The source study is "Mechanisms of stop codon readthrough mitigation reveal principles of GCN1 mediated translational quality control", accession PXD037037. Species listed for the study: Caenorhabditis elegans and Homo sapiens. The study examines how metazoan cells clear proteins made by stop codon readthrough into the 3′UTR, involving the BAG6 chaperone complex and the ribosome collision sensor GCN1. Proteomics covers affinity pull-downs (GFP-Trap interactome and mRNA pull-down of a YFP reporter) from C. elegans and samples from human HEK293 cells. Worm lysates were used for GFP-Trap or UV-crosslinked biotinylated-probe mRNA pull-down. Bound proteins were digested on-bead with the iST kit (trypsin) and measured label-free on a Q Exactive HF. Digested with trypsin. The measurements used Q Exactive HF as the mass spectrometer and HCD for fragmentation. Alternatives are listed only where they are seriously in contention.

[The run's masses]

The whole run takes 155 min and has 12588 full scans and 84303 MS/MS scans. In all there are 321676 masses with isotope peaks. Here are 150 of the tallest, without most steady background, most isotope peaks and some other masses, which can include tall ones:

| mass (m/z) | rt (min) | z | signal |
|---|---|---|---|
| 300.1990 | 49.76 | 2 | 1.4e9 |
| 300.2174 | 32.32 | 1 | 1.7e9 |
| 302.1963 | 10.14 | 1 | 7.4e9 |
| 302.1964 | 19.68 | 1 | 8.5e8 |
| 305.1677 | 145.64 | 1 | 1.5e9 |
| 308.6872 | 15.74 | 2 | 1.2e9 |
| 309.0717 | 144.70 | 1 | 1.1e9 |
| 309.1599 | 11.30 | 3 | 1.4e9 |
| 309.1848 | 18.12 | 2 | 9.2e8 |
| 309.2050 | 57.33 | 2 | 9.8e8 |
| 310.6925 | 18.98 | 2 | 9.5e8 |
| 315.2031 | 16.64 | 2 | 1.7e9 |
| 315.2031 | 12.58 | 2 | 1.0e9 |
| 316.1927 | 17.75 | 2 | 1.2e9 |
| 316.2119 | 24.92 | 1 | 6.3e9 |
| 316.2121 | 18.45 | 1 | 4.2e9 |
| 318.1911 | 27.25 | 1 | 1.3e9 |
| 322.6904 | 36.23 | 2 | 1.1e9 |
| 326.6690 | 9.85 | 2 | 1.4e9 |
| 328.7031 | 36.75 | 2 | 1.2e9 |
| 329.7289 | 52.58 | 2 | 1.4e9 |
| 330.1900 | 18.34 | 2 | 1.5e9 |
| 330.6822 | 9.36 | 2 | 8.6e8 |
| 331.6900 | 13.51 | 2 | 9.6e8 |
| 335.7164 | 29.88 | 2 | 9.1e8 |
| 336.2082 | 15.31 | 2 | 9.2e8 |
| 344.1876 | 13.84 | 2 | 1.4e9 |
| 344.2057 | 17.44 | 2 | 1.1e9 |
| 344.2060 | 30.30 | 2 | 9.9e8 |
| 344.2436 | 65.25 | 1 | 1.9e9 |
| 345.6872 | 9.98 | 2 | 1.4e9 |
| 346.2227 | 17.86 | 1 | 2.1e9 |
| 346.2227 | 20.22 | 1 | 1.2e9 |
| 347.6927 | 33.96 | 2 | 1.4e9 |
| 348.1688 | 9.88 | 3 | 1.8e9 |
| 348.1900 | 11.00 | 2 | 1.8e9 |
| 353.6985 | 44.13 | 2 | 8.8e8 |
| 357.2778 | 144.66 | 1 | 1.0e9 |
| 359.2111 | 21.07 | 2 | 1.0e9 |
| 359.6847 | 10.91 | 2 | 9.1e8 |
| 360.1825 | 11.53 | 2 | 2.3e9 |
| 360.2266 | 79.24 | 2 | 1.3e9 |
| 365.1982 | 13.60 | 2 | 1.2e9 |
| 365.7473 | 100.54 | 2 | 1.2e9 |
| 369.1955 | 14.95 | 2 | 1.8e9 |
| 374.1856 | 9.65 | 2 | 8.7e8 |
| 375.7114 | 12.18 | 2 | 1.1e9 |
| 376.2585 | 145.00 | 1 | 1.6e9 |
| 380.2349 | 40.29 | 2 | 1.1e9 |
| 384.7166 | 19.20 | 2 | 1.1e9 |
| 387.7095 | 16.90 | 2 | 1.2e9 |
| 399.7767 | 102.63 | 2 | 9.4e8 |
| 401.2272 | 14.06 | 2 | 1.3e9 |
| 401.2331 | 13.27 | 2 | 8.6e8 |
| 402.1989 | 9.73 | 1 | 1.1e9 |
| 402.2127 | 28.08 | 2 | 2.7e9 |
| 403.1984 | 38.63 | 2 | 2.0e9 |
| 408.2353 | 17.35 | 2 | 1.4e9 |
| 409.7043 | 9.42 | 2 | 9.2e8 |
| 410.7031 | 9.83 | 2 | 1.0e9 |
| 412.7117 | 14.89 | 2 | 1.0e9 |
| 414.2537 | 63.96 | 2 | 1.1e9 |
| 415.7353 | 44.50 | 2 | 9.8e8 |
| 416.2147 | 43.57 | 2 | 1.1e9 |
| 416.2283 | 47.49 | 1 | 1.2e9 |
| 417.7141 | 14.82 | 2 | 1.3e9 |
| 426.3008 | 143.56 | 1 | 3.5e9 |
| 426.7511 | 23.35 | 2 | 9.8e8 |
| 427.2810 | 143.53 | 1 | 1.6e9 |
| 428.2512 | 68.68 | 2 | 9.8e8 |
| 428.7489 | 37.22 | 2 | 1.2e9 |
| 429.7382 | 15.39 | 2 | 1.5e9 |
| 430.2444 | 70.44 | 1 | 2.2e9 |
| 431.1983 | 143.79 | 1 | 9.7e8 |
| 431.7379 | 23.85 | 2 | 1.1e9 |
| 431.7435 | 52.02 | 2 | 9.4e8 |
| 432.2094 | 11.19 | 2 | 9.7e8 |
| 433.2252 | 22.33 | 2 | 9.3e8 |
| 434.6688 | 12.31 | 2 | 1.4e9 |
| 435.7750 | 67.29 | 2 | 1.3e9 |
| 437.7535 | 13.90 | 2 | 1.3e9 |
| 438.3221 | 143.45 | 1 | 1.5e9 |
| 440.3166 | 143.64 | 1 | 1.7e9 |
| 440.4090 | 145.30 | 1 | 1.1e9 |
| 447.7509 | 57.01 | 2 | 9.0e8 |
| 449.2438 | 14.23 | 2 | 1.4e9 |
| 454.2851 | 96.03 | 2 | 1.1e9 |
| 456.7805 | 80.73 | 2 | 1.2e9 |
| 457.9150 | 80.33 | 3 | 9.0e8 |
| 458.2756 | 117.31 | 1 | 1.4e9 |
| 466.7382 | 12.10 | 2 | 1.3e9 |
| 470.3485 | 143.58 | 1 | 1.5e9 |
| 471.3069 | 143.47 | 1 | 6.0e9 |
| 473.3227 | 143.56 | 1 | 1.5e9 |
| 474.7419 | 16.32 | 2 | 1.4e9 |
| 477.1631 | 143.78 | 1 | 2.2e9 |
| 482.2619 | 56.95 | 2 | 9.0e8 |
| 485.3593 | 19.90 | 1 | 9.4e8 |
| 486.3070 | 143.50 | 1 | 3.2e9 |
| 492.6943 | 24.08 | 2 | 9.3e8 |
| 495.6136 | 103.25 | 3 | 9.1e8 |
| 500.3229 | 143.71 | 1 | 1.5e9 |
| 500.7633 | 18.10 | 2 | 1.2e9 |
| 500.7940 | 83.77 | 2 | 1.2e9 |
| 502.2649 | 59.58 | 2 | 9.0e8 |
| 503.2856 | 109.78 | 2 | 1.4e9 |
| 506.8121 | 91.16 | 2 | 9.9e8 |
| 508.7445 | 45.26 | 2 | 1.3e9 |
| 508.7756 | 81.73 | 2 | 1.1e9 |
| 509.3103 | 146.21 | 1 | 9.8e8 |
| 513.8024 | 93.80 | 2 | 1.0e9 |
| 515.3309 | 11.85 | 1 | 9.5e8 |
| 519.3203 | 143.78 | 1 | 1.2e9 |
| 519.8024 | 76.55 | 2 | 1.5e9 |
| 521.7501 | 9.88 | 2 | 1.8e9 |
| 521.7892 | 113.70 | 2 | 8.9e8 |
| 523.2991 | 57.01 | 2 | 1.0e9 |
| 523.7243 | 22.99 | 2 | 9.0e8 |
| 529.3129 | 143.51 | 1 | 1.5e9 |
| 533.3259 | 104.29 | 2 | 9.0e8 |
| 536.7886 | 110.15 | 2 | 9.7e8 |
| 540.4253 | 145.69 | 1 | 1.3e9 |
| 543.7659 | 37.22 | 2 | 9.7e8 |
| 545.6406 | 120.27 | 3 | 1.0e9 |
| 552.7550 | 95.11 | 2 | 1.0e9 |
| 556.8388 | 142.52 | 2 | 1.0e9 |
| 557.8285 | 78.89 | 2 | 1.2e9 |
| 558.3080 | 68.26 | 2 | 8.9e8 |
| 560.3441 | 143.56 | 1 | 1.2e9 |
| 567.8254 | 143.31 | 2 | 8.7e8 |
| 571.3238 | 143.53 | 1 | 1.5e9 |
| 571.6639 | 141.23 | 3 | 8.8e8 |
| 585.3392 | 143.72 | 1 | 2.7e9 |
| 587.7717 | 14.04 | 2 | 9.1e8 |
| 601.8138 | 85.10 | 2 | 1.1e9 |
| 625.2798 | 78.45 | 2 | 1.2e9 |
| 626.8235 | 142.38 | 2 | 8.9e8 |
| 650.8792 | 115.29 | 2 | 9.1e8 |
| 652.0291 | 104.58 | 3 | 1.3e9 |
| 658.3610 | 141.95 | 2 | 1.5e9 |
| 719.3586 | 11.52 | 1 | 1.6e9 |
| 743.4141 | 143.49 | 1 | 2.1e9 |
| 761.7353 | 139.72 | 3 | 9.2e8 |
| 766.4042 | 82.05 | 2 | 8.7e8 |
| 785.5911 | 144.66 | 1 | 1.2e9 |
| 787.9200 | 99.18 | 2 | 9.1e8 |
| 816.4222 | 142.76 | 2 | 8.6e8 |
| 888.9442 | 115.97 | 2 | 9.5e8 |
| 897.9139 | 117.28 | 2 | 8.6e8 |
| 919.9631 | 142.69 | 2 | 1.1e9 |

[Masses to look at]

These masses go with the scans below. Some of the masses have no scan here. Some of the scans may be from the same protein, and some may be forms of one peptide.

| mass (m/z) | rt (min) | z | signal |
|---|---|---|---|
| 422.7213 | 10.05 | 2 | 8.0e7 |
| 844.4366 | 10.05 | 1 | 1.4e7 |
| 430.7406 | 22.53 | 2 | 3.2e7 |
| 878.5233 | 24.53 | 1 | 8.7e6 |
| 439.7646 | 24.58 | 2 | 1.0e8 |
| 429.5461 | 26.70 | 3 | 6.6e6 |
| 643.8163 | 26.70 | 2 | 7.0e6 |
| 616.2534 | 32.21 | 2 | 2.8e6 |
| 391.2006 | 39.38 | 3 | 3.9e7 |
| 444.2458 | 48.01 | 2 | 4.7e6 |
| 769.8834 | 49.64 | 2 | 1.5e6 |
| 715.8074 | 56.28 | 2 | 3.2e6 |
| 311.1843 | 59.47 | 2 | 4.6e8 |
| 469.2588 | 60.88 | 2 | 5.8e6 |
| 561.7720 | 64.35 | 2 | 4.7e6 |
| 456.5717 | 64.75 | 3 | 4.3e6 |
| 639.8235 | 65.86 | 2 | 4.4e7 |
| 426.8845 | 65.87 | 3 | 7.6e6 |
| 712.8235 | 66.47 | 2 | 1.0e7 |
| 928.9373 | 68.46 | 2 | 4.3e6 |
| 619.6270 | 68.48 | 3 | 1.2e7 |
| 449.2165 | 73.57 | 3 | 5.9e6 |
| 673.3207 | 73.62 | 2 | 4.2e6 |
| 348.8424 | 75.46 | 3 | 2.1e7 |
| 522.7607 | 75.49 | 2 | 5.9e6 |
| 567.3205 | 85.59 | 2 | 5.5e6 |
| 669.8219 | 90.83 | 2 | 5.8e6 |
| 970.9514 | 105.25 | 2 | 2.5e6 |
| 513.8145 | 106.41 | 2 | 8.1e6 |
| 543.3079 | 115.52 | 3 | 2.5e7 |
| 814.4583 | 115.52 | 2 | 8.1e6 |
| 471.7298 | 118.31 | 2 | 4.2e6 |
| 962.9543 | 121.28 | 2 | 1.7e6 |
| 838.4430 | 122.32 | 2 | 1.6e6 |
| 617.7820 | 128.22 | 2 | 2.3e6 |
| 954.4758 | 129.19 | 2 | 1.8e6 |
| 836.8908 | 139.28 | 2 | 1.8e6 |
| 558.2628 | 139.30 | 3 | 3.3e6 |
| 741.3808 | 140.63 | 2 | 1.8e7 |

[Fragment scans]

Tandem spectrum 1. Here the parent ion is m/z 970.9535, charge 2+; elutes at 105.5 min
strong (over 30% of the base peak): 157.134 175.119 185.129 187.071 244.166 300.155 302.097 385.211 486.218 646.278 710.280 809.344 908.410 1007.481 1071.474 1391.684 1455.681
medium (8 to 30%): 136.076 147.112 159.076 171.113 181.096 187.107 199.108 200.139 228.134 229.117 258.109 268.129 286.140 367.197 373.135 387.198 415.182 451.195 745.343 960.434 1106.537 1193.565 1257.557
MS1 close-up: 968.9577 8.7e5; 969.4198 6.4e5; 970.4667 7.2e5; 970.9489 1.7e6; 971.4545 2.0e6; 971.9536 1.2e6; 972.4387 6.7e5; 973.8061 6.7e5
What each peak is: 136.076 is Y immonium, 157.134 is a2, 159.076 is internal DA-28, 171.113 is internal PT-28, 175.119 is y1, 181.096 is internal PT-18, 185.129 is b2, 187.071 is internal DA, 187.107 is internal SV, 199.108 is internal PT, 229.117 is internal LD, 268.129 is internal PTS-18, 286.140 is internal PTS, 300.155 is b3, 302.097 is internal DAD, 385.211 is internal PTSV, 387.198 is y3-64, 415.182 is internal LDAD, 451.195 is y3, 486.218 is b5, 646.278 is y6-64, 710.280 is y6, 745.343 is y7-64, 809.344 is y7, 908.410 is y8-64, 1007.481 is y9-64, 1071.474 is y9, 1391.684 is y13-64, 1455.681 is y13
What it could be:
#1 ALDADPTSVVYVGSDM(ox)ER	0.95
Protein: Coiled-coil domain-containing protein 51 (CELE_ZC477.3, H2KZ70)

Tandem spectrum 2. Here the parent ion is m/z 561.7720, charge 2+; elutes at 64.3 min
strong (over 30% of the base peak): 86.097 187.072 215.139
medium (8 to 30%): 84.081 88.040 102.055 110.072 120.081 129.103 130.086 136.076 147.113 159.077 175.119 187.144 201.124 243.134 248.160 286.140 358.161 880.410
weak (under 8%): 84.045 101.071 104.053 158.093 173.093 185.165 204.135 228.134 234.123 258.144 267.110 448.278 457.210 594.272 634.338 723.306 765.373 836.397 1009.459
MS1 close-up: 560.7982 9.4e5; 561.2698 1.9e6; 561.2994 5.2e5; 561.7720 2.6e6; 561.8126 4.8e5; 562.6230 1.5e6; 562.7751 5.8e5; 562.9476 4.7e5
What each peak is: 84.045 is E-18 immonium, 84.081 is K-17 immonium, 86.097 is L/I immonium, 88.040 is D immonium, 102.055 is E immonium, 104.053 is M immonium, 129.103 is y1-18, 130.086 is y1-17, 147.113 is y1, 159.077 is internal AD-28, 187.072 is internal AD, 201.124 is internal SI, 215.139 is a2, 243.134 is b2, 248.160 is y2, 358.161 is b3, 448.278 is y4, 634.338 is y6, 765.373 is y7, 880.410 is y8, 1009.459 is y9
What it could be:
#1 LEDMADSITK	0.99
Protein: GOLD domain-containing protein (tmed-10, Q20546)

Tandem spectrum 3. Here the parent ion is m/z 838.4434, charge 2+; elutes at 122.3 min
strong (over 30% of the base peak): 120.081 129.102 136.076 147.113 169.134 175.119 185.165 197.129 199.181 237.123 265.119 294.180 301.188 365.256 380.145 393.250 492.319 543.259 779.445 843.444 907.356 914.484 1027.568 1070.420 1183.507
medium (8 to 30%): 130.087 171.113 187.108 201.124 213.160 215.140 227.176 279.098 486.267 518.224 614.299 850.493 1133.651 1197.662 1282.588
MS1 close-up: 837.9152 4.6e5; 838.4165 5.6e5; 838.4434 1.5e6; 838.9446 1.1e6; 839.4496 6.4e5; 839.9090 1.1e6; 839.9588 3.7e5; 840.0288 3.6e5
What each peak is: 129.102 is y1-18, 130.087 is y1-17, 136.076 is Y immonium, 147.113 is y1, 187.108 is y2-17, 237.123 is a2, 265.119 is b2, 301.188 is y3, 380.145 is b3, 486.267 is y5, 518.224 is b5-18, 543.259 is internal PM(ox)IGQ, 779.445 is y8-64, 843.444 is y8, 914.484 is y9, 1027.568 is y10, 1197.662 is y12
What it could be:
#1 TYDVGIIAPM(ox)IGQPGK	0.99
Protein: Multifunctional procollagen lysine hydroxylase and glycosyltransferase (let-268, Q20679)

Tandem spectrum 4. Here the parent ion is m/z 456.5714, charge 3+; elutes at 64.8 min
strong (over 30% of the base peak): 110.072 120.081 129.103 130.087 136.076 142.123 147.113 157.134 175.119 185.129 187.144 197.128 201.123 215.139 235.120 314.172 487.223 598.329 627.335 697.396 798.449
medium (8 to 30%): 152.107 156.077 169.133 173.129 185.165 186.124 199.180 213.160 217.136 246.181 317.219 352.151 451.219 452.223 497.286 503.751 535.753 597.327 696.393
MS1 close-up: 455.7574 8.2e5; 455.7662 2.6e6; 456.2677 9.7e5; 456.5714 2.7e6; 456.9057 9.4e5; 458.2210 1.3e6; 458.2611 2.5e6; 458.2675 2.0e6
What each peak is: 110.072 is H immonium, 129.103 is y1-18, 130.087 is y1-17, 147.113 is y1, 157.134 is a2, 185.129 is b2, 186.124 is y2-18, 487.223 is y8^2+, 503.751 is y9-64^2+, 535.753 is y9^2+
What it could be:
#1 ALLPHDLQEM(ox)GK	0.90
Protein: EIF3k (CELE_T16G1.9, Q9U367)

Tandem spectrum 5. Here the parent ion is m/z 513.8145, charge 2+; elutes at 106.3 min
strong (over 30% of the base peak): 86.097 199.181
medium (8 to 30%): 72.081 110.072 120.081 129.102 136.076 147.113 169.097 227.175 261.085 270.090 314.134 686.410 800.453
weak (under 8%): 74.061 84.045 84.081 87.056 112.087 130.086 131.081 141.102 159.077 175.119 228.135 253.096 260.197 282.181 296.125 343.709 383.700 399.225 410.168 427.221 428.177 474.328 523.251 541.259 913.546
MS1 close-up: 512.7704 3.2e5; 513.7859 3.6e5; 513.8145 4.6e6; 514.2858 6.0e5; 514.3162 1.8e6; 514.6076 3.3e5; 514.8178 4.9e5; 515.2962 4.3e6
What each peak is: 74.061 is T immonium, 84.081 is K-17 immonium, 86.097 is L/I immonium, 87.056 is N immonium, 129.102 is y1-18, 130.086 is y1-17, 147.113 is y1, 199.181 is a2, 227.175 is b2, 228.135 is internal LN, 260.197 is y2, 296.125 is internal PDT-18, 314.134 is internal PDT, 343.709 is y6^2+, 427.221 is internal PDTI, 428.177 is internal NPDT, 474.328 is y4, 686.410 is y6, 800.453 is y7
What it could be:
#1 ILNPDTILK	0.99
Protein: EIF3k (CELE_T16G1.9, Q9U367)

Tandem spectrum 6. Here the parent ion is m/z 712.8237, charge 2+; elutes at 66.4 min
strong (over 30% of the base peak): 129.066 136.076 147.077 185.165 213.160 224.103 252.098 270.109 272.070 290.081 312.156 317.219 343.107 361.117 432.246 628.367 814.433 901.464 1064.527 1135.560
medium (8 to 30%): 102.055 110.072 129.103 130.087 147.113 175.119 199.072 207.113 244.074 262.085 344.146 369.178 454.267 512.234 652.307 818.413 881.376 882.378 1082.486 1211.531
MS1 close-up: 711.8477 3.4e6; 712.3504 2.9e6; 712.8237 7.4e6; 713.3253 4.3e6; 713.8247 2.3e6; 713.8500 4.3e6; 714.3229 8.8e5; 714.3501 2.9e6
What each peak is: 102.055 is a1, 129.103 is y1-18, 130.087 is y1-17, 136.076 is Y immonium, 147.113 is y1, 262.085 is a2, 272.070 is b2-18, 290.081 is b2, 312.156 is internal PVD, 317.219 is y3, 343.107 is b3-18, 361.117 is b3, 369.178 is internal PVDG, 432.246 is y4, 628.367 is y6, 814.433 is y8, 901.464 is y9, 1064.527 is y10, 1135.560 is y11
What it could be:
#1 EC(cam)AYSGEPVDGLK	0.99
Protein: Protein sleepless (C15H9.9, Q18032)

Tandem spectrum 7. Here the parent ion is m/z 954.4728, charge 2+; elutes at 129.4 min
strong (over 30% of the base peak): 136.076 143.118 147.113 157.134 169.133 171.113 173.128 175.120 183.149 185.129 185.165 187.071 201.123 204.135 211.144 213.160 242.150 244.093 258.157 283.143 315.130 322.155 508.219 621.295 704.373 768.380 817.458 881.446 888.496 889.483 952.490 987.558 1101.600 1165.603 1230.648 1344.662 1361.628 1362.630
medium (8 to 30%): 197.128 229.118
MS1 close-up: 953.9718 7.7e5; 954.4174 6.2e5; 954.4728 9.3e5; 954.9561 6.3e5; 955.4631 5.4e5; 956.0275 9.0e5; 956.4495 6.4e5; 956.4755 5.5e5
What each peak is: 157.134 is a2, 175.120 is y1, 185.129 is b2, 242.150 is b3, 258.157 is y2-64, 315.130 is internal GEQ, 322.155 is y2, 508.219 is y4, 621.295 is y5, 704.373 is y6-64, 768.380 is y6, 817.458 is y7-64, 881.446 is y7, 888.496 is y8-64, 952.490 is y8, 987.558 is y9-64, 1101.600 is y10-64, 1165.603 is y10, 1230.648 is y11-64
What it could be:
#1 AIGEQNENVAIFLADM(ox)R with an M+1 precursor	0.98
Protein: Coiled-coil domain-containing protein 51 (CELE_ZC477.3, H2KZ70)

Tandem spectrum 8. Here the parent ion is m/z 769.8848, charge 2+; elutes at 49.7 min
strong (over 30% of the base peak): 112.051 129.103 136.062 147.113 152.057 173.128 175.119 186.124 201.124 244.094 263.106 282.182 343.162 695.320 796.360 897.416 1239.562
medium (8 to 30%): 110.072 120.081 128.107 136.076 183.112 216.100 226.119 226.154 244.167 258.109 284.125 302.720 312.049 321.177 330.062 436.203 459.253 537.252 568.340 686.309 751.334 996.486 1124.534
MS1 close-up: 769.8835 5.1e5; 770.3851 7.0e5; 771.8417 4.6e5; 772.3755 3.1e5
What each peak is: 129.103 is y1-18, 147.113 is y1, 173.128 is a2, 183.112 is b2-18, 201.124 is b2, 216.100 is internal DQ-28, 244.094 is internal DQ, 282.182 is b3-18, 321.177 is y3, 343.162 is internal VDQ, 436.203 is y4, 537.252 is y5, 695.320 is y7, 796.360 is y8, 897.416 is y9, 996.486 is y10, 1124.534 is y11, 1239.562 is y12
What it could be:
#1 VTVDQVTTGTTDSSK	0.99
Protein: Globin domain-containing protein (glb-17, D0VWM4)

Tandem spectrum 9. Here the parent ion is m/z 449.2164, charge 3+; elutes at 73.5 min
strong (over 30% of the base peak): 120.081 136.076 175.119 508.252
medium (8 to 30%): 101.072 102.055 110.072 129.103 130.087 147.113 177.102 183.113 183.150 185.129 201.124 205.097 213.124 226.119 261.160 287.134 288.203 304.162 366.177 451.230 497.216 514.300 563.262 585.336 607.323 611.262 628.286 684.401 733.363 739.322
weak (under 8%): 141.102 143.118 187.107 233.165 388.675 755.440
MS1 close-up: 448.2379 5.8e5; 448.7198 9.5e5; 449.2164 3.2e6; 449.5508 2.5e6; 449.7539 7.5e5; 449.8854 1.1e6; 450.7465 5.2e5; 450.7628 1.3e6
What each peak is: 101.072 is Q immonium, 102.055 is E immonium, 110.072 is H immonium, 120.081 is F immonium, 175.119 is y1, 177.102 is internal GF-28, 201.124 is a2, 205.097 is internal GF, 226.119 is y3^2+, 287.134 is y2-17, 304.162 is y2, 366.177 is b3, 451.230 is y3, 497.216 is b4, 508.252 is y4, 607.323 is y5, 611.262 is b5, 739.322 is b6
What it could be:
#1 DIHMNQVGFER	0.99
Protein: Multifunctional procollagen lysine hydroxylase and glycosyltransferase (let-268, Q20679)

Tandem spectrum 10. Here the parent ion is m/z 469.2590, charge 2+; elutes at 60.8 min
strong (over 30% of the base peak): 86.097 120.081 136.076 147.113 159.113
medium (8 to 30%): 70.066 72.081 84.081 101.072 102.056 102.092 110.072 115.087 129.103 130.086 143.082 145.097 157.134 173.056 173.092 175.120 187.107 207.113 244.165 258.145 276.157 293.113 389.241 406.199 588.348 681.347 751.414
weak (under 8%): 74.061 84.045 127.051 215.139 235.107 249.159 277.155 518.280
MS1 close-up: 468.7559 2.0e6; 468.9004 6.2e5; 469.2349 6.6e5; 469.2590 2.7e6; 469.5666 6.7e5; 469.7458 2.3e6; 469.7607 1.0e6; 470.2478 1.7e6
What each peak is: 84.045 is E-18 immonium, 84.081 is K-17 immonium, 86.097 is L/I immonium, 102.056 is E immonium, 115.087 is a2, 129.103 is y1-18, 130.086 is y1-17, 136.076 is Y immonium, 143.082 is b2, 147.113 is y1, 249.159 is internal IY-28, 258.145 is y2-18, 276.157 is y2, 277.155 is internal IY, 293.113 is internal YE, 389.241 is y3, 406.199 is internal IYE, 518.280 is y4, 681.347 is y5
What it could be:
#1 AAIYEIEK with an M+1 precursor	0.90

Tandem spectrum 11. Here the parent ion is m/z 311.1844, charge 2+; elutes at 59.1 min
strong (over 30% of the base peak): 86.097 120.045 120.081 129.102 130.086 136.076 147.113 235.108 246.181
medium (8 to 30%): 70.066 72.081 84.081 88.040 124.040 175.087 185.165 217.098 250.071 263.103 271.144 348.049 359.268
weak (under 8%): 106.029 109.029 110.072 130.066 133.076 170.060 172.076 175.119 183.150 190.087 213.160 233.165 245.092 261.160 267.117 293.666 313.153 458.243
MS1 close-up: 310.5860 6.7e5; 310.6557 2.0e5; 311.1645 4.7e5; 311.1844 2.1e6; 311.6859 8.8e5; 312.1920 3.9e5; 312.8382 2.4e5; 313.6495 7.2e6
What each peak is: none made
What it could be: no confident match

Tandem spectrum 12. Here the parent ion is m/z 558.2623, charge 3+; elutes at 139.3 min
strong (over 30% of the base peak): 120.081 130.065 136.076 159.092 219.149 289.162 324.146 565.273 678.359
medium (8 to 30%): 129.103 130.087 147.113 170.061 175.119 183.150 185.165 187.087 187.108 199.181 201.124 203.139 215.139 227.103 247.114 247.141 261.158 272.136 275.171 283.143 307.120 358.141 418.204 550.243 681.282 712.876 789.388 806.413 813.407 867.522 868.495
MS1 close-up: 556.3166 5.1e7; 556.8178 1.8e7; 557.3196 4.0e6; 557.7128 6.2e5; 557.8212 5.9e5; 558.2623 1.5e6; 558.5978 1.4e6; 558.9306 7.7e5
What each peak is: 120.081 is F immonium, 159.092 is W immonium, 175.119 is y1, 227.103 is internal PE, 261.158 is internal IF, 272.136 is y2-17, 283.143 is y4^2+, 289.162 is y2, 324.146 is b2, 358.141 is internal PEM, 418.204 is y3, 550.243 is b4, 565.273 is y4, 678.359 is y5, 681.282 is b5, 789.388 is y6-17, 806.413 is y6
What it could be:
#1 WHPEMWQIFENR	0.99
Protein: Multifunctional procollagen lysine hydroxylase and glycosyltransferase (let-268, Q20679)

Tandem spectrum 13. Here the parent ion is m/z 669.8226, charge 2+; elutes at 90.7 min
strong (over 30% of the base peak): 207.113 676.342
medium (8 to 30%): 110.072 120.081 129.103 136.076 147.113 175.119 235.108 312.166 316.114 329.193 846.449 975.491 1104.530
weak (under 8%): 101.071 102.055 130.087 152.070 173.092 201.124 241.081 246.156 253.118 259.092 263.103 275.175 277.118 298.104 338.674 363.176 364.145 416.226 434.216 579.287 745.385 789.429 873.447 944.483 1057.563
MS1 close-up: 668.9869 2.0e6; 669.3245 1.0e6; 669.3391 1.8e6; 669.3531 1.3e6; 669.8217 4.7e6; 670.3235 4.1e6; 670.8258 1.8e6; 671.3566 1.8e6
What each peak is: 102.055 is E immonium, 120.081 is F immonium, 136.076 is Y immonium, 175.119 is y1, 207.113 is a2, 235.108 is b2, 241.081 is internal EE-18, 259.092 is internal EE, 277.118 is internal FE, 298.104 is internal EEG-18, 312.166 is y3-17, 316.114 is internal EEG, 329.193 is y3, 338.674 is y6^2+, 416.226 is y4, 579.287 is y5, 676.342 is y6, 789.429 is y7, 846.449 is y8, 975.491 is y9, 1104.530 is y10
What it could be:
#1 SFEEGLPYSPGR	0.99
Protein: EIF3k (CELE_T16G1.9, Q9U367)

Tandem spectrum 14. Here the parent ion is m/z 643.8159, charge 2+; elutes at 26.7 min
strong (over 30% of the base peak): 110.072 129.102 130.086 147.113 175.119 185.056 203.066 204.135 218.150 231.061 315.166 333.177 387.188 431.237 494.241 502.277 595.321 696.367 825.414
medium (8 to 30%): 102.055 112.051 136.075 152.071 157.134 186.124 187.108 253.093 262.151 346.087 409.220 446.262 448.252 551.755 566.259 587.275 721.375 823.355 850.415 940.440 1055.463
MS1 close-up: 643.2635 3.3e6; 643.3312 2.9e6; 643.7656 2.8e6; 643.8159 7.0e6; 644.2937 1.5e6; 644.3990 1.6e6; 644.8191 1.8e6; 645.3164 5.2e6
What each peak is: 102.055 is E immonium, 110.072 is H immonium, 129.102 is y1-18, 130.086 is y1-17, 147.113 is y1, 157.134 is a2, 186.124 is y2-18, 187.108 is y2-17, 204.135 is y2, 315.166 is y3-18, 333.177 is y3, 387.188 is internal SLEG, 446.262 is y4, 494.241 is y9^2+, 551.755 is y10^2+, 566.259 is b5, 587.275 is y11^2+, 721.375 is y7, 823.355 is b8-18, 850.415 is y8
What it could be:
#1 LADHETSSLEGK	0.99
Protein: EIF3k (CELE_T16G1.9, Q9U367)

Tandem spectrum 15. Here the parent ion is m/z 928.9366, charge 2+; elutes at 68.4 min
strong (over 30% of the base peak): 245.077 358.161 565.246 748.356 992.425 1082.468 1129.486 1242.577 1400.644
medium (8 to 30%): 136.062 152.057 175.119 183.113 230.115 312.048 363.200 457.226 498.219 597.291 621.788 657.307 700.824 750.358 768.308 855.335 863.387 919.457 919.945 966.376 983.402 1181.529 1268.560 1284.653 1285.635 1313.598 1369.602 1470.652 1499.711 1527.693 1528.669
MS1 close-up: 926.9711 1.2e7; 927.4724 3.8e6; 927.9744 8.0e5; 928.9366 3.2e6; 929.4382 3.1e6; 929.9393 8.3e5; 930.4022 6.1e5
What each peak is: 175.119 is y1, 245.077 is b2, 358.161 is b3, 363.200 is y3, 457.226 is b4, 565.246 is y9^2+, 597.291 is b6-18, 621.788 is y10^2+, 657.307 is y11^2+, 700.824 is y12^2+, 748.356 is y6, 750.358 is y13^2+, 863.387 is y7, 992.425 is y8, 1129.486 is y9, 1242.577 is y10, 1313.598 is y11, 1400.644 is y12, 1499.711 is y13
What it could be:
#1 DEIVSALHEDQQESTR	0.99
Protein: Isoform a of Allophagy receptor allo-1 (allo-1, Q9U389-2)

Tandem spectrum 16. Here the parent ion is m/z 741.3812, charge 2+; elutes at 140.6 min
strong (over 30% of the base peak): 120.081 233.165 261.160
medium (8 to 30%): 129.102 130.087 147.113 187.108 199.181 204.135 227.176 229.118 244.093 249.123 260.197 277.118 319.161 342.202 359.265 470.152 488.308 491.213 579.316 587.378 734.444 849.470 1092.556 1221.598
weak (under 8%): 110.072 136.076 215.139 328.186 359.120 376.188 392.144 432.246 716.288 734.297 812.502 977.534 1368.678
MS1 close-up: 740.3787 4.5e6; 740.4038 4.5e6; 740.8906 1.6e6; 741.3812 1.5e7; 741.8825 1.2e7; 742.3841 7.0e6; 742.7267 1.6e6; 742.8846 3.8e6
What each peak is: 120.081 is F immonium, 129.102 is y1-18, 130.087 is y1-17, 147.113 is y1, 229.118 is internal VE, 233.165 is a2, 244.093 is internal DQ, 249.123 is internal FE-28, 260.197 is y2, 261.160 is b2, 277.118 is internal FE, 328.186 is internal VEV, 342.202 is internal EVL, 359.120 is internal DQD, 359.265 is y3, 376.188 is internal FVE, 392.144 is internal FED, 488.308 is y4, 491.213 is internal DFVE, 587.378 is y5, 734.444 is y6, 849.470 is y7, 977.534 is y8, 1092.556 is y9, 1221.598 is y10, 1368.678 is y11
What it could be:
#1 IFEDQDFVEVLK	0.99
Protein: Glutathione S-transferase kappa 1 (gstk-1, Q09652)

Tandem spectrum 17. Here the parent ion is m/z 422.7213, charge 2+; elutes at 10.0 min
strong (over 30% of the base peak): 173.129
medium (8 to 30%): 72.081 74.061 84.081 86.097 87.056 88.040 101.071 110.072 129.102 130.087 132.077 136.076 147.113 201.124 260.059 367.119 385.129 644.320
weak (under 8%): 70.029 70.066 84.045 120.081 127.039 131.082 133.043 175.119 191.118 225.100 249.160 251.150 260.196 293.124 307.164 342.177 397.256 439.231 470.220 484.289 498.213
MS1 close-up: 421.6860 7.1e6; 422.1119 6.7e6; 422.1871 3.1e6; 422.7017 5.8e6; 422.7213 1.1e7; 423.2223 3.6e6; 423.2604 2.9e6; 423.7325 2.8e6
What each peak is: 72.081 is V immonium, 74.061 is a1, 84.081 is K-17 immonium, 86.097 is L/I immonium, 110.072 is H immonium, 129.102 is y1-18, 130.087 is y1-17, 133.043 is C(cam) immonium, 147.113 is y1, 173.129 is a2, 201.124 is b2, 225.100 is internal SH, 251.150 is internal HI, 260.196 is y2, 293.124 is b5^2+, 367.119 is internal C(cam)SH-18, 385.129 is internal C(cam)SH, 397.256 is y3, 484.289 is y4, 498.213 is internal C(cam)SHI, 644.320 is y5
What it could be:
#1 TVC(cam)SHIK	0.99
Protein: Large ribosomal subunit protein uL6 (rpl-9, Q95Y90)

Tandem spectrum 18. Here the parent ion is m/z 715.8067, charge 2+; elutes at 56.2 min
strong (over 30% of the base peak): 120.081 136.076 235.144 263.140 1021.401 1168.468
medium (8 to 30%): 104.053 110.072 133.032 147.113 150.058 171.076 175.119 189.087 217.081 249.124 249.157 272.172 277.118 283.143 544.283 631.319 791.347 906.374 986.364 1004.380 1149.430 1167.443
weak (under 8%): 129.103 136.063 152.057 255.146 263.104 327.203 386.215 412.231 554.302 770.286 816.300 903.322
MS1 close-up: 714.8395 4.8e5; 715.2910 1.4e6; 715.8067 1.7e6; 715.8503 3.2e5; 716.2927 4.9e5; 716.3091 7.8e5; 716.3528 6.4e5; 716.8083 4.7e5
What each peak is: 120.081 is F immonium, 136.076 is Y immonium, 175.119 is y1, 235.144 is a2, 255.146 is y2-17, 263.104 is internal FD, 263.140 is b2, 272.172 is y2, 386.215 is y3, 544.283 is y5, 631.319 is y6, 791.347 is y7, 906.374 is y8, 1004.380 is y9-17, 1021.401 is y9, 1168.468 is y10
What it could be:
#1 VYFDDC(cam)SSANPR	0.99
Protein: EIF3k (CELE_T16G1.9, Q9U367)

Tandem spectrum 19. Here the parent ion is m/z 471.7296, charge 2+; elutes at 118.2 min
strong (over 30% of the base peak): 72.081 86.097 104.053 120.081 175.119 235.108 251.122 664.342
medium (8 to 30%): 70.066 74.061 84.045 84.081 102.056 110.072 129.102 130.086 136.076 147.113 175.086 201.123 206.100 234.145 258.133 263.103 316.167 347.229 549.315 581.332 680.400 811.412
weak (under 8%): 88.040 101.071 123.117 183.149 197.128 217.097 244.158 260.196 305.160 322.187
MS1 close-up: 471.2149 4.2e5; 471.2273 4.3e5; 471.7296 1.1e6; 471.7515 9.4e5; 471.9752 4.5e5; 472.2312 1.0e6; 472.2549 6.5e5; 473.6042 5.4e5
What each peak is: 86.097 is L/I immonium, 88.040 is D immonium, 104.053 is M immonium, 120.081 is F immonium, 175.119 is y1, 235.108 is internal FD-28, 251.122 is a2, 263.103 is internal FD, 305.160 is y2-17, 322.187 is y2, 549.315 is y4, 664.342 is y5, 811.412 is y6
What it could be:
#1 MFDNLFR	0.98
Protein: EIF3k (CELE_T16G1.9, Q9U367)

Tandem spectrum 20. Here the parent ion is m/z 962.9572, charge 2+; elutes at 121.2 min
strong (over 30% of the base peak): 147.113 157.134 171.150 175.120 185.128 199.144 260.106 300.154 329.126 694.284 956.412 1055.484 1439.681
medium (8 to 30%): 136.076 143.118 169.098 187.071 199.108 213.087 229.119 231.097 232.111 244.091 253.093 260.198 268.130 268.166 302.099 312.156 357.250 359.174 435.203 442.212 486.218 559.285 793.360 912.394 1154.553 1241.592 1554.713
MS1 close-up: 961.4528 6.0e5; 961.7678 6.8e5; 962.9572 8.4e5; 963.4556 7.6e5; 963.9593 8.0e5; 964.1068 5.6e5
Relative to scan 1, the neutral mass is about 15.99 Da lighter. The peaks in common include scan 1's b2, b3, b5 and y1. Shifted by that mass: scan 1's y3 to 435.203, y6 to 694.284, y7 to 793.360, y9 to 1055.484, y13 to 1439.681.
What each peak is: 136.076 is Y immonium, 157.134 is a2, 171.150 is internal VV-28, 175.120 is y1, 185.128 is b2, 187.071 is internal DA, 199.108 is internal PT, 199.144 is internal VV, 213.087 is internal DP, 229.119 is internal LD, 300.154 is b3, 302.099 is internal DAD, 435.203 is y3, 486.218 is b5, 694.284 is y6, 793.360 is y7, 956.412 is y8, 1055.484 is y9, 1154.553 is y10, 1241.592 is y11, 1439.681 is y13, 1554.713 is y14
What it could be:
#1 ALDADPTSVVYVGSDMER	0.99
Protein: Coiled-coil domain-containing protein 51 (CELE_ZC477.3, H2KZ70)

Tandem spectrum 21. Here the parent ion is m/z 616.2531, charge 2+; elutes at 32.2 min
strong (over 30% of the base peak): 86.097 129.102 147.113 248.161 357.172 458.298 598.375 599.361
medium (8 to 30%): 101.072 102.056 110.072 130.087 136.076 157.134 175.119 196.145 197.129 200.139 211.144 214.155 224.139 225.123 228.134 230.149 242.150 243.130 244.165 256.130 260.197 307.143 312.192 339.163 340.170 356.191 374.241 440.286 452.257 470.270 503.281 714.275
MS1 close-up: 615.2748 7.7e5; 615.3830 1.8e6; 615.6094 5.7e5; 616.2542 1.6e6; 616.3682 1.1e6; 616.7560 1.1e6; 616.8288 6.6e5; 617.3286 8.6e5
What each peak is: 86.097 is L/I immonium, 101.072 is a1, 102.056 is E immonium, 129.102 is y1-18, 130.087 is y1-17, 136.076 is Y immonium, 147.113 is y1, 214.155 is a2, 224.139 is b2-18, 225.123 is b2-17, 242.150 is b2, 307.143 is y2, 714.275 is y5
What it could be:
#1 QLEM(ox)YDEC(cam)K	0.99
Protein: ET module (gfi-1, Q94246)

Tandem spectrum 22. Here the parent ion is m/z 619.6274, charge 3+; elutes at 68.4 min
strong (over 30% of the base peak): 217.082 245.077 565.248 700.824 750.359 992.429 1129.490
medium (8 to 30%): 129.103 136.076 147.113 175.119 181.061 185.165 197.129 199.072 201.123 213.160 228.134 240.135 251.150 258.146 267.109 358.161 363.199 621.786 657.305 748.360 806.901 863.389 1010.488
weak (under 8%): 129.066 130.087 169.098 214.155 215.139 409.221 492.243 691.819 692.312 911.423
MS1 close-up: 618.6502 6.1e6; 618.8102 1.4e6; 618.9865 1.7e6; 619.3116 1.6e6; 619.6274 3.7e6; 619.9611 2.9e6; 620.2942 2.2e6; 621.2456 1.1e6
Same neutral mass as scan 15, in a different charge state and at about the same time. Recurring here: that scan's y7, y8, y9, y9^2+, y10^2+, y11^2+, y12^2+ and y13^2+.
What each peak is: 175.119 is y1, 185.165 is internal IV-28, 213.160 is internal IV, 217.082 is a2, 240.135 is internal VSA-18, 245.077 is b2, 251.150 is internal LH, 258.146 is internal VSA, 267.109 is internal HE, 358.161 is b3, 363.199 is y3, 409.221 is internal SALH, 492.243 is y4, 565.248 is y9^2+, 621.786 is y10^2+, 657.305 is y11^2+, 691.819 is y12-18^2+, 692.312 is y12-17^2+, 700.824 is y12^2+, 748.360 is y6, 750.359 is y13^2+, 806.901 is y14^2+, 863.389 is y7, 992.429 is y8, 1129.490 is y9
What it could be:
#1 DEIVSALHEDQQESTR	0.99
Protein: Isoform a of Allophagy receptor allo-1 (allo-1, Q9U389-2)

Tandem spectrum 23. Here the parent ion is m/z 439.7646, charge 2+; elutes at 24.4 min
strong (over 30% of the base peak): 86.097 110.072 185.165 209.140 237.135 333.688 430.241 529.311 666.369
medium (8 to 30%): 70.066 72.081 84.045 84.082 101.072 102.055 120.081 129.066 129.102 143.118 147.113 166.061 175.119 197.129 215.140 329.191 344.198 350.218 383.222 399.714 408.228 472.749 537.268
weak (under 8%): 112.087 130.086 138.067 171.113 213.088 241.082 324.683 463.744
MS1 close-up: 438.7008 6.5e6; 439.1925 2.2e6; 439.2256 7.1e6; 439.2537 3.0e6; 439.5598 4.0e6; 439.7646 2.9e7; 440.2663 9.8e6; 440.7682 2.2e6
What each peak is: 70.066 is P immonium, 72.081 is V immonium, 86.097 is L/I immonium, 110.072 is H immonium, 112.087 is R-17 immonium, 175.119 is y1, 185.165 is a2, 209.140 is internal VH-28, 237.135 is internal VH, 324.683 is y6-18^2+, 329.191 is y3, 333.688 is y6^2+, 350.218 is b3, 383.222 is y7^2+, 430.241 is y4, 529.311 is y5, 666.369 is y6
What it could be:
#1 IVHVTGPR	0.99
Protein: Large ribosomal subunit protein uL6 (rpl-9, Q95Y90)

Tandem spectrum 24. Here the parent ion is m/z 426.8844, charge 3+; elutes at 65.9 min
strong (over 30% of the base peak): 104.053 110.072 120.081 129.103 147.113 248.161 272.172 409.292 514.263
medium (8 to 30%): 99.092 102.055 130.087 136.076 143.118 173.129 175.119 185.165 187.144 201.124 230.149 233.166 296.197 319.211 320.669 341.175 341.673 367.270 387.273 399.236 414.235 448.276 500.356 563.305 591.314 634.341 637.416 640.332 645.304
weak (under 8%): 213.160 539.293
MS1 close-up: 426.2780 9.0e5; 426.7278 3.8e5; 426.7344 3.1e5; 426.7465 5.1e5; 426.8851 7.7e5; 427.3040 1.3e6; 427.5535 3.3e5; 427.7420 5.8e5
Relative to scan 2, the neutral mass is about 156.10 Da heavier. Shared peaks include that scan's y1, y2, y4 and y6. Moved by the same mass: that scan's b2 to 399.236 (b3 here), b3 to 514.263 (b4 here).
What each peak is: 102.055 is E immonium, 104.053 is M immonium, 129.103 is y1-18, 130.087 is y1-17, 147.113 is y1, 230.149 is y2-18, 248.161 is y2, 399.236 is b3, 448.276 is y4, 514.263 is b4, 563.305 is y5, 634.341 is y6, 645.304 is b5
What it could be:
#1 RLEDMADSITK	0.99
Protein: GOLD domain-containing protein (tmed-10, Q20546)

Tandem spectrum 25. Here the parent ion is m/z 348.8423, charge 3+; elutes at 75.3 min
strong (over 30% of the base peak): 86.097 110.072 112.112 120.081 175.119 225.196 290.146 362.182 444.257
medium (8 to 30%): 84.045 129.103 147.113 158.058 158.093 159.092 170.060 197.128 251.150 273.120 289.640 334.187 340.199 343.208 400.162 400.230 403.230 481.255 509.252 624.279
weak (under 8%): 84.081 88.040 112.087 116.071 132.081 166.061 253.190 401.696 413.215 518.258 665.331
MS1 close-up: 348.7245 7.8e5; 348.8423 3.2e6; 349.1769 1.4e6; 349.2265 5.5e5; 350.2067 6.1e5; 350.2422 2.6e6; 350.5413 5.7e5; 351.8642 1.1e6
What each peak is: 84.045 is E-18 immonium, 86.097 is L/I immonium, 88.040 is D immonium, 110.072 is H immonium, 112.087 is R-17 immonium, 120.081 is F immonium, 158.093 is y1-17, 175.119 is y1, 251.150 is internal IH, 273.120 is y2-17, 290.146 is y2, 362.182 is b3-18, 400.162 is internal HFD, 401.696 is y6^2+, 403.230 is y3, 509.252 is b4-18, 518.258 is y4, 624.279 is b5-18, 665.331 is y5
What it could be:
#1 EIHFDLDR	0.99
Protein: Coiled-coil domain-containing protein 51 (CELE_ZC477.3, H2KZ70)

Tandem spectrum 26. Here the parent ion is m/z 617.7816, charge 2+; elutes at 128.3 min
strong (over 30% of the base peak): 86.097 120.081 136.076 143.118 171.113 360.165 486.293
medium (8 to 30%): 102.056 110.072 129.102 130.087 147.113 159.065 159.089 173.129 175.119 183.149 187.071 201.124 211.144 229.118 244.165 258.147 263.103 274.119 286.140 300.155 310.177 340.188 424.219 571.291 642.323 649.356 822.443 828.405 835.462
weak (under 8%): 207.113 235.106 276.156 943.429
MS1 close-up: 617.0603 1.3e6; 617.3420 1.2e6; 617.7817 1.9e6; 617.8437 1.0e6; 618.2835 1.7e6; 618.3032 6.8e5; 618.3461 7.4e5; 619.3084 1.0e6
What each peak is: 120.081 is F immonium, 129.102 is y1-18, 130.087 is y1-17, 136.076 is Y immonium, 147.113 is y1, 159.089 is W immonium, 274.119 is b3-18, 310.177 is y2, 424.219 is y3, 571.291 is y4, 642.323 is y5, 828.405 is y6, 943.429 is y7
What it could be:
#1 GSFDWAFNYK	0.99
Protein: Putative polypeptide N-acetylgalactosaminyltransferase 10 (gly-10, O45947)

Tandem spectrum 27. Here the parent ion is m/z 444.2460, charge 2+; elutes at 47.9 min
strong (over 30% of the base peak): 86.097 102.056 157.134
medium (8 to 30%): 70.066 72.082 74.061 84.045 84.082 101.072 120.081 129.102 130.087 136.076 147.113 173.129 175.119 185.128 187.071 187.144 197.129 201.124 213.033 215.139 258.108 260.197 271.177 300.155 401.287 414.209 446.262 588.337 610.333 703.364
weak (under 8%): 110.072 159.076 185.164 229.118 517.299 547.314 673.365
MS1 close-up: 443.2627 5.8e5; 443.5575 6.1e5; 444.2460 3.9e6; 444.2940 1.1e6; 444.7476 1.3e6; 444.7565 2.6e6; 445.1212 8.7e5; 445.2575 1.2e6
What each peak is: 84.045 is E-18 immonium, 84.082 is K-17 immonium, 86.097 is L/I immonium, 102.056 is E immonium, 129.102 is y1-18, 130.087 is y1-17, 147.113 is y1, 157.134 is a2, 159.076 is internal DA-28, 185.128 is b2, 187.071 is internal DA, 201.124 is internal LD-28, 229.118 is internal LD, 258.108 is internal DAA, 260.197 is y2, 300.155 is b3, 446.262 is y4, 517.299 is y5, 588.337 is y6, 703.364 is y7
What it could be:
#1 ALDAAGELK	0.99
Protein: Probable delta-1-pyrroline-5-carboxylate synthase (alh-13, P54889)

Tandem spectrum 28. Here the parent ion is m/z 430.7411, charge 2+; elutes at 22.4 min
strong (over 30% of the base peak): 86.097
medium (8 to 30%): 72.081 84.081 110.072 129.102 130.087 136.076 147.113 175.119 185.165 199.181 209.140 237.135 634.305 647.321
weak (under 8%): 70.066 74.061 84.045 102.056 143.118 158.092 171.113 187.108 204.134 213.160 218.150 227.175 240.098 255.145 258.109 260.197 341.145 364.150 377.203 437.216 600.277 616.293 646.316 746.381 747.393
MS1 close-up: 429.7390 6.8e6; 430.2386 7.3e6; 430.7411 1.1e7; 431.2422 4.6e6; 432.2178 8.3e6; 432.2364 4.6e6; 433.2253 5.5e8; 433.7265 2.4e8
What each peak is: 74.061 is T immonium, 84.045 is E-18 immonium, 84.081 is K-17 immonium, 86.097 is L/I immonium, 102.056 is E immonium, 129.102 is y1-18, 130.087 is y1-17, 147.113 is y1, 199.181 is a2, 227.175 is b2, 240.098 is internal EQ-18, 258.109 is internal EQ, 377.203 is y3, 616.293 is y5-18, 634.305 is y5, 747.393 is y6
What it could be:
#1 LLEQTEK	0.90
Protein: Coiled-coil domain-containing protein 51 (CELE_ZC477.3, H2KZ70)

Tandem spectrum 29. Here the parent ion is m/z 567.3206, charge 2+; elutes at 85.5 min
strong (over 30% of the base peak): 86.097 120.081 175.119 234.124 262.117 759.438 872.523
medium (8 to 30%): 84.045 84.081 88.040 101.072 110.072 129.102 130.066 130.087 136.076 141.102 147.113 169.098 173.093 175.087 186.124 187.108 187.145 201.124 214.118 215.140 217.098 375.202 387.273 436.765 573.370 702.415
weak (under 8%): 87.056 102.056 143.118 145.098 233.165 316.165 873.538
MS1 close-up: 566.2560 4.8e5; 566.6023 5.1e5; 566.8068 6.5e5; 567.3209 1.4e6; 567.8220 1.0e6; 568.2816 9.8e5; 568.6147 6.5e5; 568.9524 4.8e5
What each peak is: 84.045 is E-18 immonium, 86.097 is L/I immonium, 87.056 is a1, 102.056 is E immonium, 120.081 is F immonium, 175.119 is y1, 234.124 is a2, 262.117 is b2, 375.202 is b3, 387.273 is y3, 436.765 is y7^2+, 573.370 is y4, 702.415 is y5, 759.438 is y6, 872.523 is y7
What it could be:
#1 NFLGEK(cm)IVR	0.75
#2 another sequence or form	0.25
Protein: Large ribosomal subunit protein uL6 (rpl-9, Q95Y90), if the peptide is right

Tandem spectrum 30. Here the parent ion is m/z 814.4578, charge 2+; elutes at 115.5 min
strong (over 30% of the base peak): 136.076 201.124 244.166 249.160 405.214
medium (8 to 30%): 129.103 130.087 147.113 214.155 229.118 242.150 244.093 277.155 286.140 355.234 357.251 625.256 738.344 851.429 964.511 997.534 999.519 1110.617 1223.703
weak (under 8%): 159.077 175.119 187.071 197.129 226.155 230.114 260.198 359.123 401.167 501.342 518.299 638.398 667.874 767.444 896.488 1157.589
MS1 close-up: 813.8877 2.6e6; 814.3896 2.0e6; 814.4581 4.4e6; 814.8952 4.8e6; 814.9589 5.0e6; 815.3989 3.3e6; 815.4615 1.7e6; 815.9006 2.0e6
What each peak is: 129.103 is y1-18, 130.087 is y1-17, 136.076 is Y immonium, 147.113 is y1, 214.155 is internal LQ-28, 242.150 is internal LQ, 249.160 is a2, 260.198 is y2, 277.155 is b2, 355.234 is internal LQL, 405.214 is b3, 501.342 is y4, 518.299 is b4, 638.398 is y5, 667.874 is y11-17^2+, 767.444 is y6, 896.488 is y7, 997.534 is y8, 1110.617 is y9, 1223.703 is y10
What it could be:
#1 YLQLLTEEHQIIK	0.99
Protein: Coiled-coil domain-containing protein 51 (CELE_ZC477.3, H2KZ70)

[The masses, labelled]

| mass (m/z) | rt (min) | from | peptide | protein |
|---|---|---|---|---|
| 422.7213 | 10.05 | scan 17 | TVC(cam)SHIK | rpl-9 |
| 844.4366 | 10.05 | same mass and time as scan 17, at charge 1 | TVC(cam)SHIK | rpl-9 |
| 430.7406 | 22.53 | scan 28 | LLEQTEK | Coiled-coil domain-containing protein 51 (H2KZ70) |
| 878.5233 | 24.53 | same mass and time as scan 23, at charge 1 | IVHVTGPR | rpl-9 |
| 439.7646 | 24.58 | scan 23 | IVHVTGPR | rpl-9 |
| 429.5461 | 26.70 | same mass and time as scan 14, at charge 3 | LADHETSSLEGK | EIF3k (Q9U367) |
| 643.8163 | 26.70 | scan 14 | LADHETSSLEGK | EIF3k (Q9U367) |
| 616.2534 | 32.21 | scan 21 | QLEM(ox)YDEC(cam)K | gfi-1 |
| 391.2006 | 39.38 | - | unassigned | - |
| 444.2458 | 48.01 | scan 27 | ALDAAGELK | alh-13 |
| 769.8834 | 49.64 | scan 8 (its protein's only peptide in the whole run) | VTVDQVTTGTTDSSK | glb-17 (rests on one peptide) |
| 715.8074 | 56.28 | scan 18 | VYFDDC(cam)SSANPR | EIF3k (Q9U367) |
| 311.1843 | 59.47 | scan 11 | unassigned | - |
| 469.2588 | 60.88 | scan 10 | AAIYEIEK with an M+1 precursor | - |
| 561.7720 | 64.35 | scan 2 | LEDMADSITK | tmed-10 |
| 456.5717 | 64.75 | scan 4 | ALLPHDLQEM(ox)GK | EIF3k (Q9U367) |
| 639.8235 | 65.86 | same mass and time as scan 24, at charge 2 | RLEDMADSITK | tmed-10 |
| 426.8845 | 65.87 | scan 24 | RLEDMADSITK | tmed-10 |
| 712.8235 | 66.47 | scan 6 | EC(cam)AYSGEPVDGLK | C15H9.9 |
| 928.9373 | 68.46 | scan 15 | DEIVSALHEDQQESTR | allo-1 |
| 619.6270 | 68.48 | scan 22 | DEIVSALHEDQQESTR | allo-1 |
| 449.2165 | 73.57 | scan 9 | DIHMNQVGFER | let-268 |
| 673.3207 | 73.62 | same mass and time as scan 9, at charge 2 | DIHMNQVGFER | let-268 |
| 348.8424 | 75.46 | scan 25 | EIHFDLDR | Coiled-coil domain-containing protein 51 (H2KZ70) |
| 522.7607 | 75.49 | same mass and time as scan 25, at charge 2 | EIHFDLDR | Coiled-coil domain-containing protein 51 (H2KZ70) |
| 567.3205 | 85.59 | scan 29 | NFLGEK(cm)IVR (uncertain) | rpl-9, if the peptide is right |
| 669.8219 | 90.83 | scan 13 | SFEEGLPYSPGR | EIF3k (Q9U367) |
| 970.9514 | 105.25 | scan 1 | ALDADPTSVVYVGSDM(ox)ER | Coiled-coil domain-containing protein 51 (H2KZ70) |
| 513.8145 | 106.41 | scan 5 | ILNPDTILK | EIF3k (Q9U367) |
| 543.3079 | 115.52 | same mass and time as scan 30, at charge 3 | YLQLLTEEHQIIK | Coiled-coil domain-containing protein 51 (H2KZ70) |
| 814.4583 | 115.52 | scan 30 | YLQLLTEEHQIIK | Coiled-coil domain-containing protein 51 (H2KZ70) |
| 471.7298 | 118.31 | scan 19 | MFDNLFR | EIF3k (Q9U367) |
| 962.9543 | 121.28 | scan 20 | ALDADPTSVVYVGSDMER | Coiled-coil domain-containing protein 51 (H2KZ70) |
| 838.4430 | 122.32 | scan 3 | TYDVGIIAPM(ox)IGQPGK | let-268 |
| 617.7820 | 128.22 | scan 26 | GSFDWAFNYK | gly-10 |
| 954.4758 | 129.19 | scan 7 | AIGEQNENVAIFLADM(ox)R with an M+1 precursor | Coiled-coil domain-containing protein 51 (H2KZ70) |
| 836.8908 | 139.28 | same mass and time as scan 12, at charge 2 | WHPEMWQIFENR | let-268 |
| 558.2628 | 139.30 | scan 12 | WHPEMWQIFENR | let-268 |
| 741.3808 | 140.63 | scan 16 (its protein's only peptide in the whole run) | IFEDQDFVEVLK | gstk-1 (rests on one peptide) |

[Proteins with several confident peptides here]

- Scans 1, 7, 20, 25, 28 and 30: 5 peptides of Coiled-coil domain-containing protein 51 (CELE_ZC477.3, H2KZ70). These scans cover residues 85-92, 100-112, 200-216 and 271-295 of its 330 residues.
- Scans 2 and 24: 2 peptides of GOLD domain-containing protein (tmed-10, Q20546). These scans cover residues 138-148 of its 204 residues.
- Scans 3, 9 and 12: 3 peptides of Multifunctional procollagen lysine hydroxylase and glycosyltransferase (let-268, Q20679). These scans cover residues 397-412, 517-528 and 602-612 of its 730 residues.
- Scans 4, 5, 13, 14, 18 and 19: 6 peptides of EIF3k (CELE_T16G1.9, Q9U367). These scans cover residues 300-311, 338-349, 473-481, 869-880 and 924-942 of its 945 residues.
- Scans 17 and 23: 2 peptides of Large ribosomal subunit protein uL6 (rpl-9, Q95Y90). These scans cover residues 24-31 and 70-76 of its 189 residues. Scan 29 may belong here too.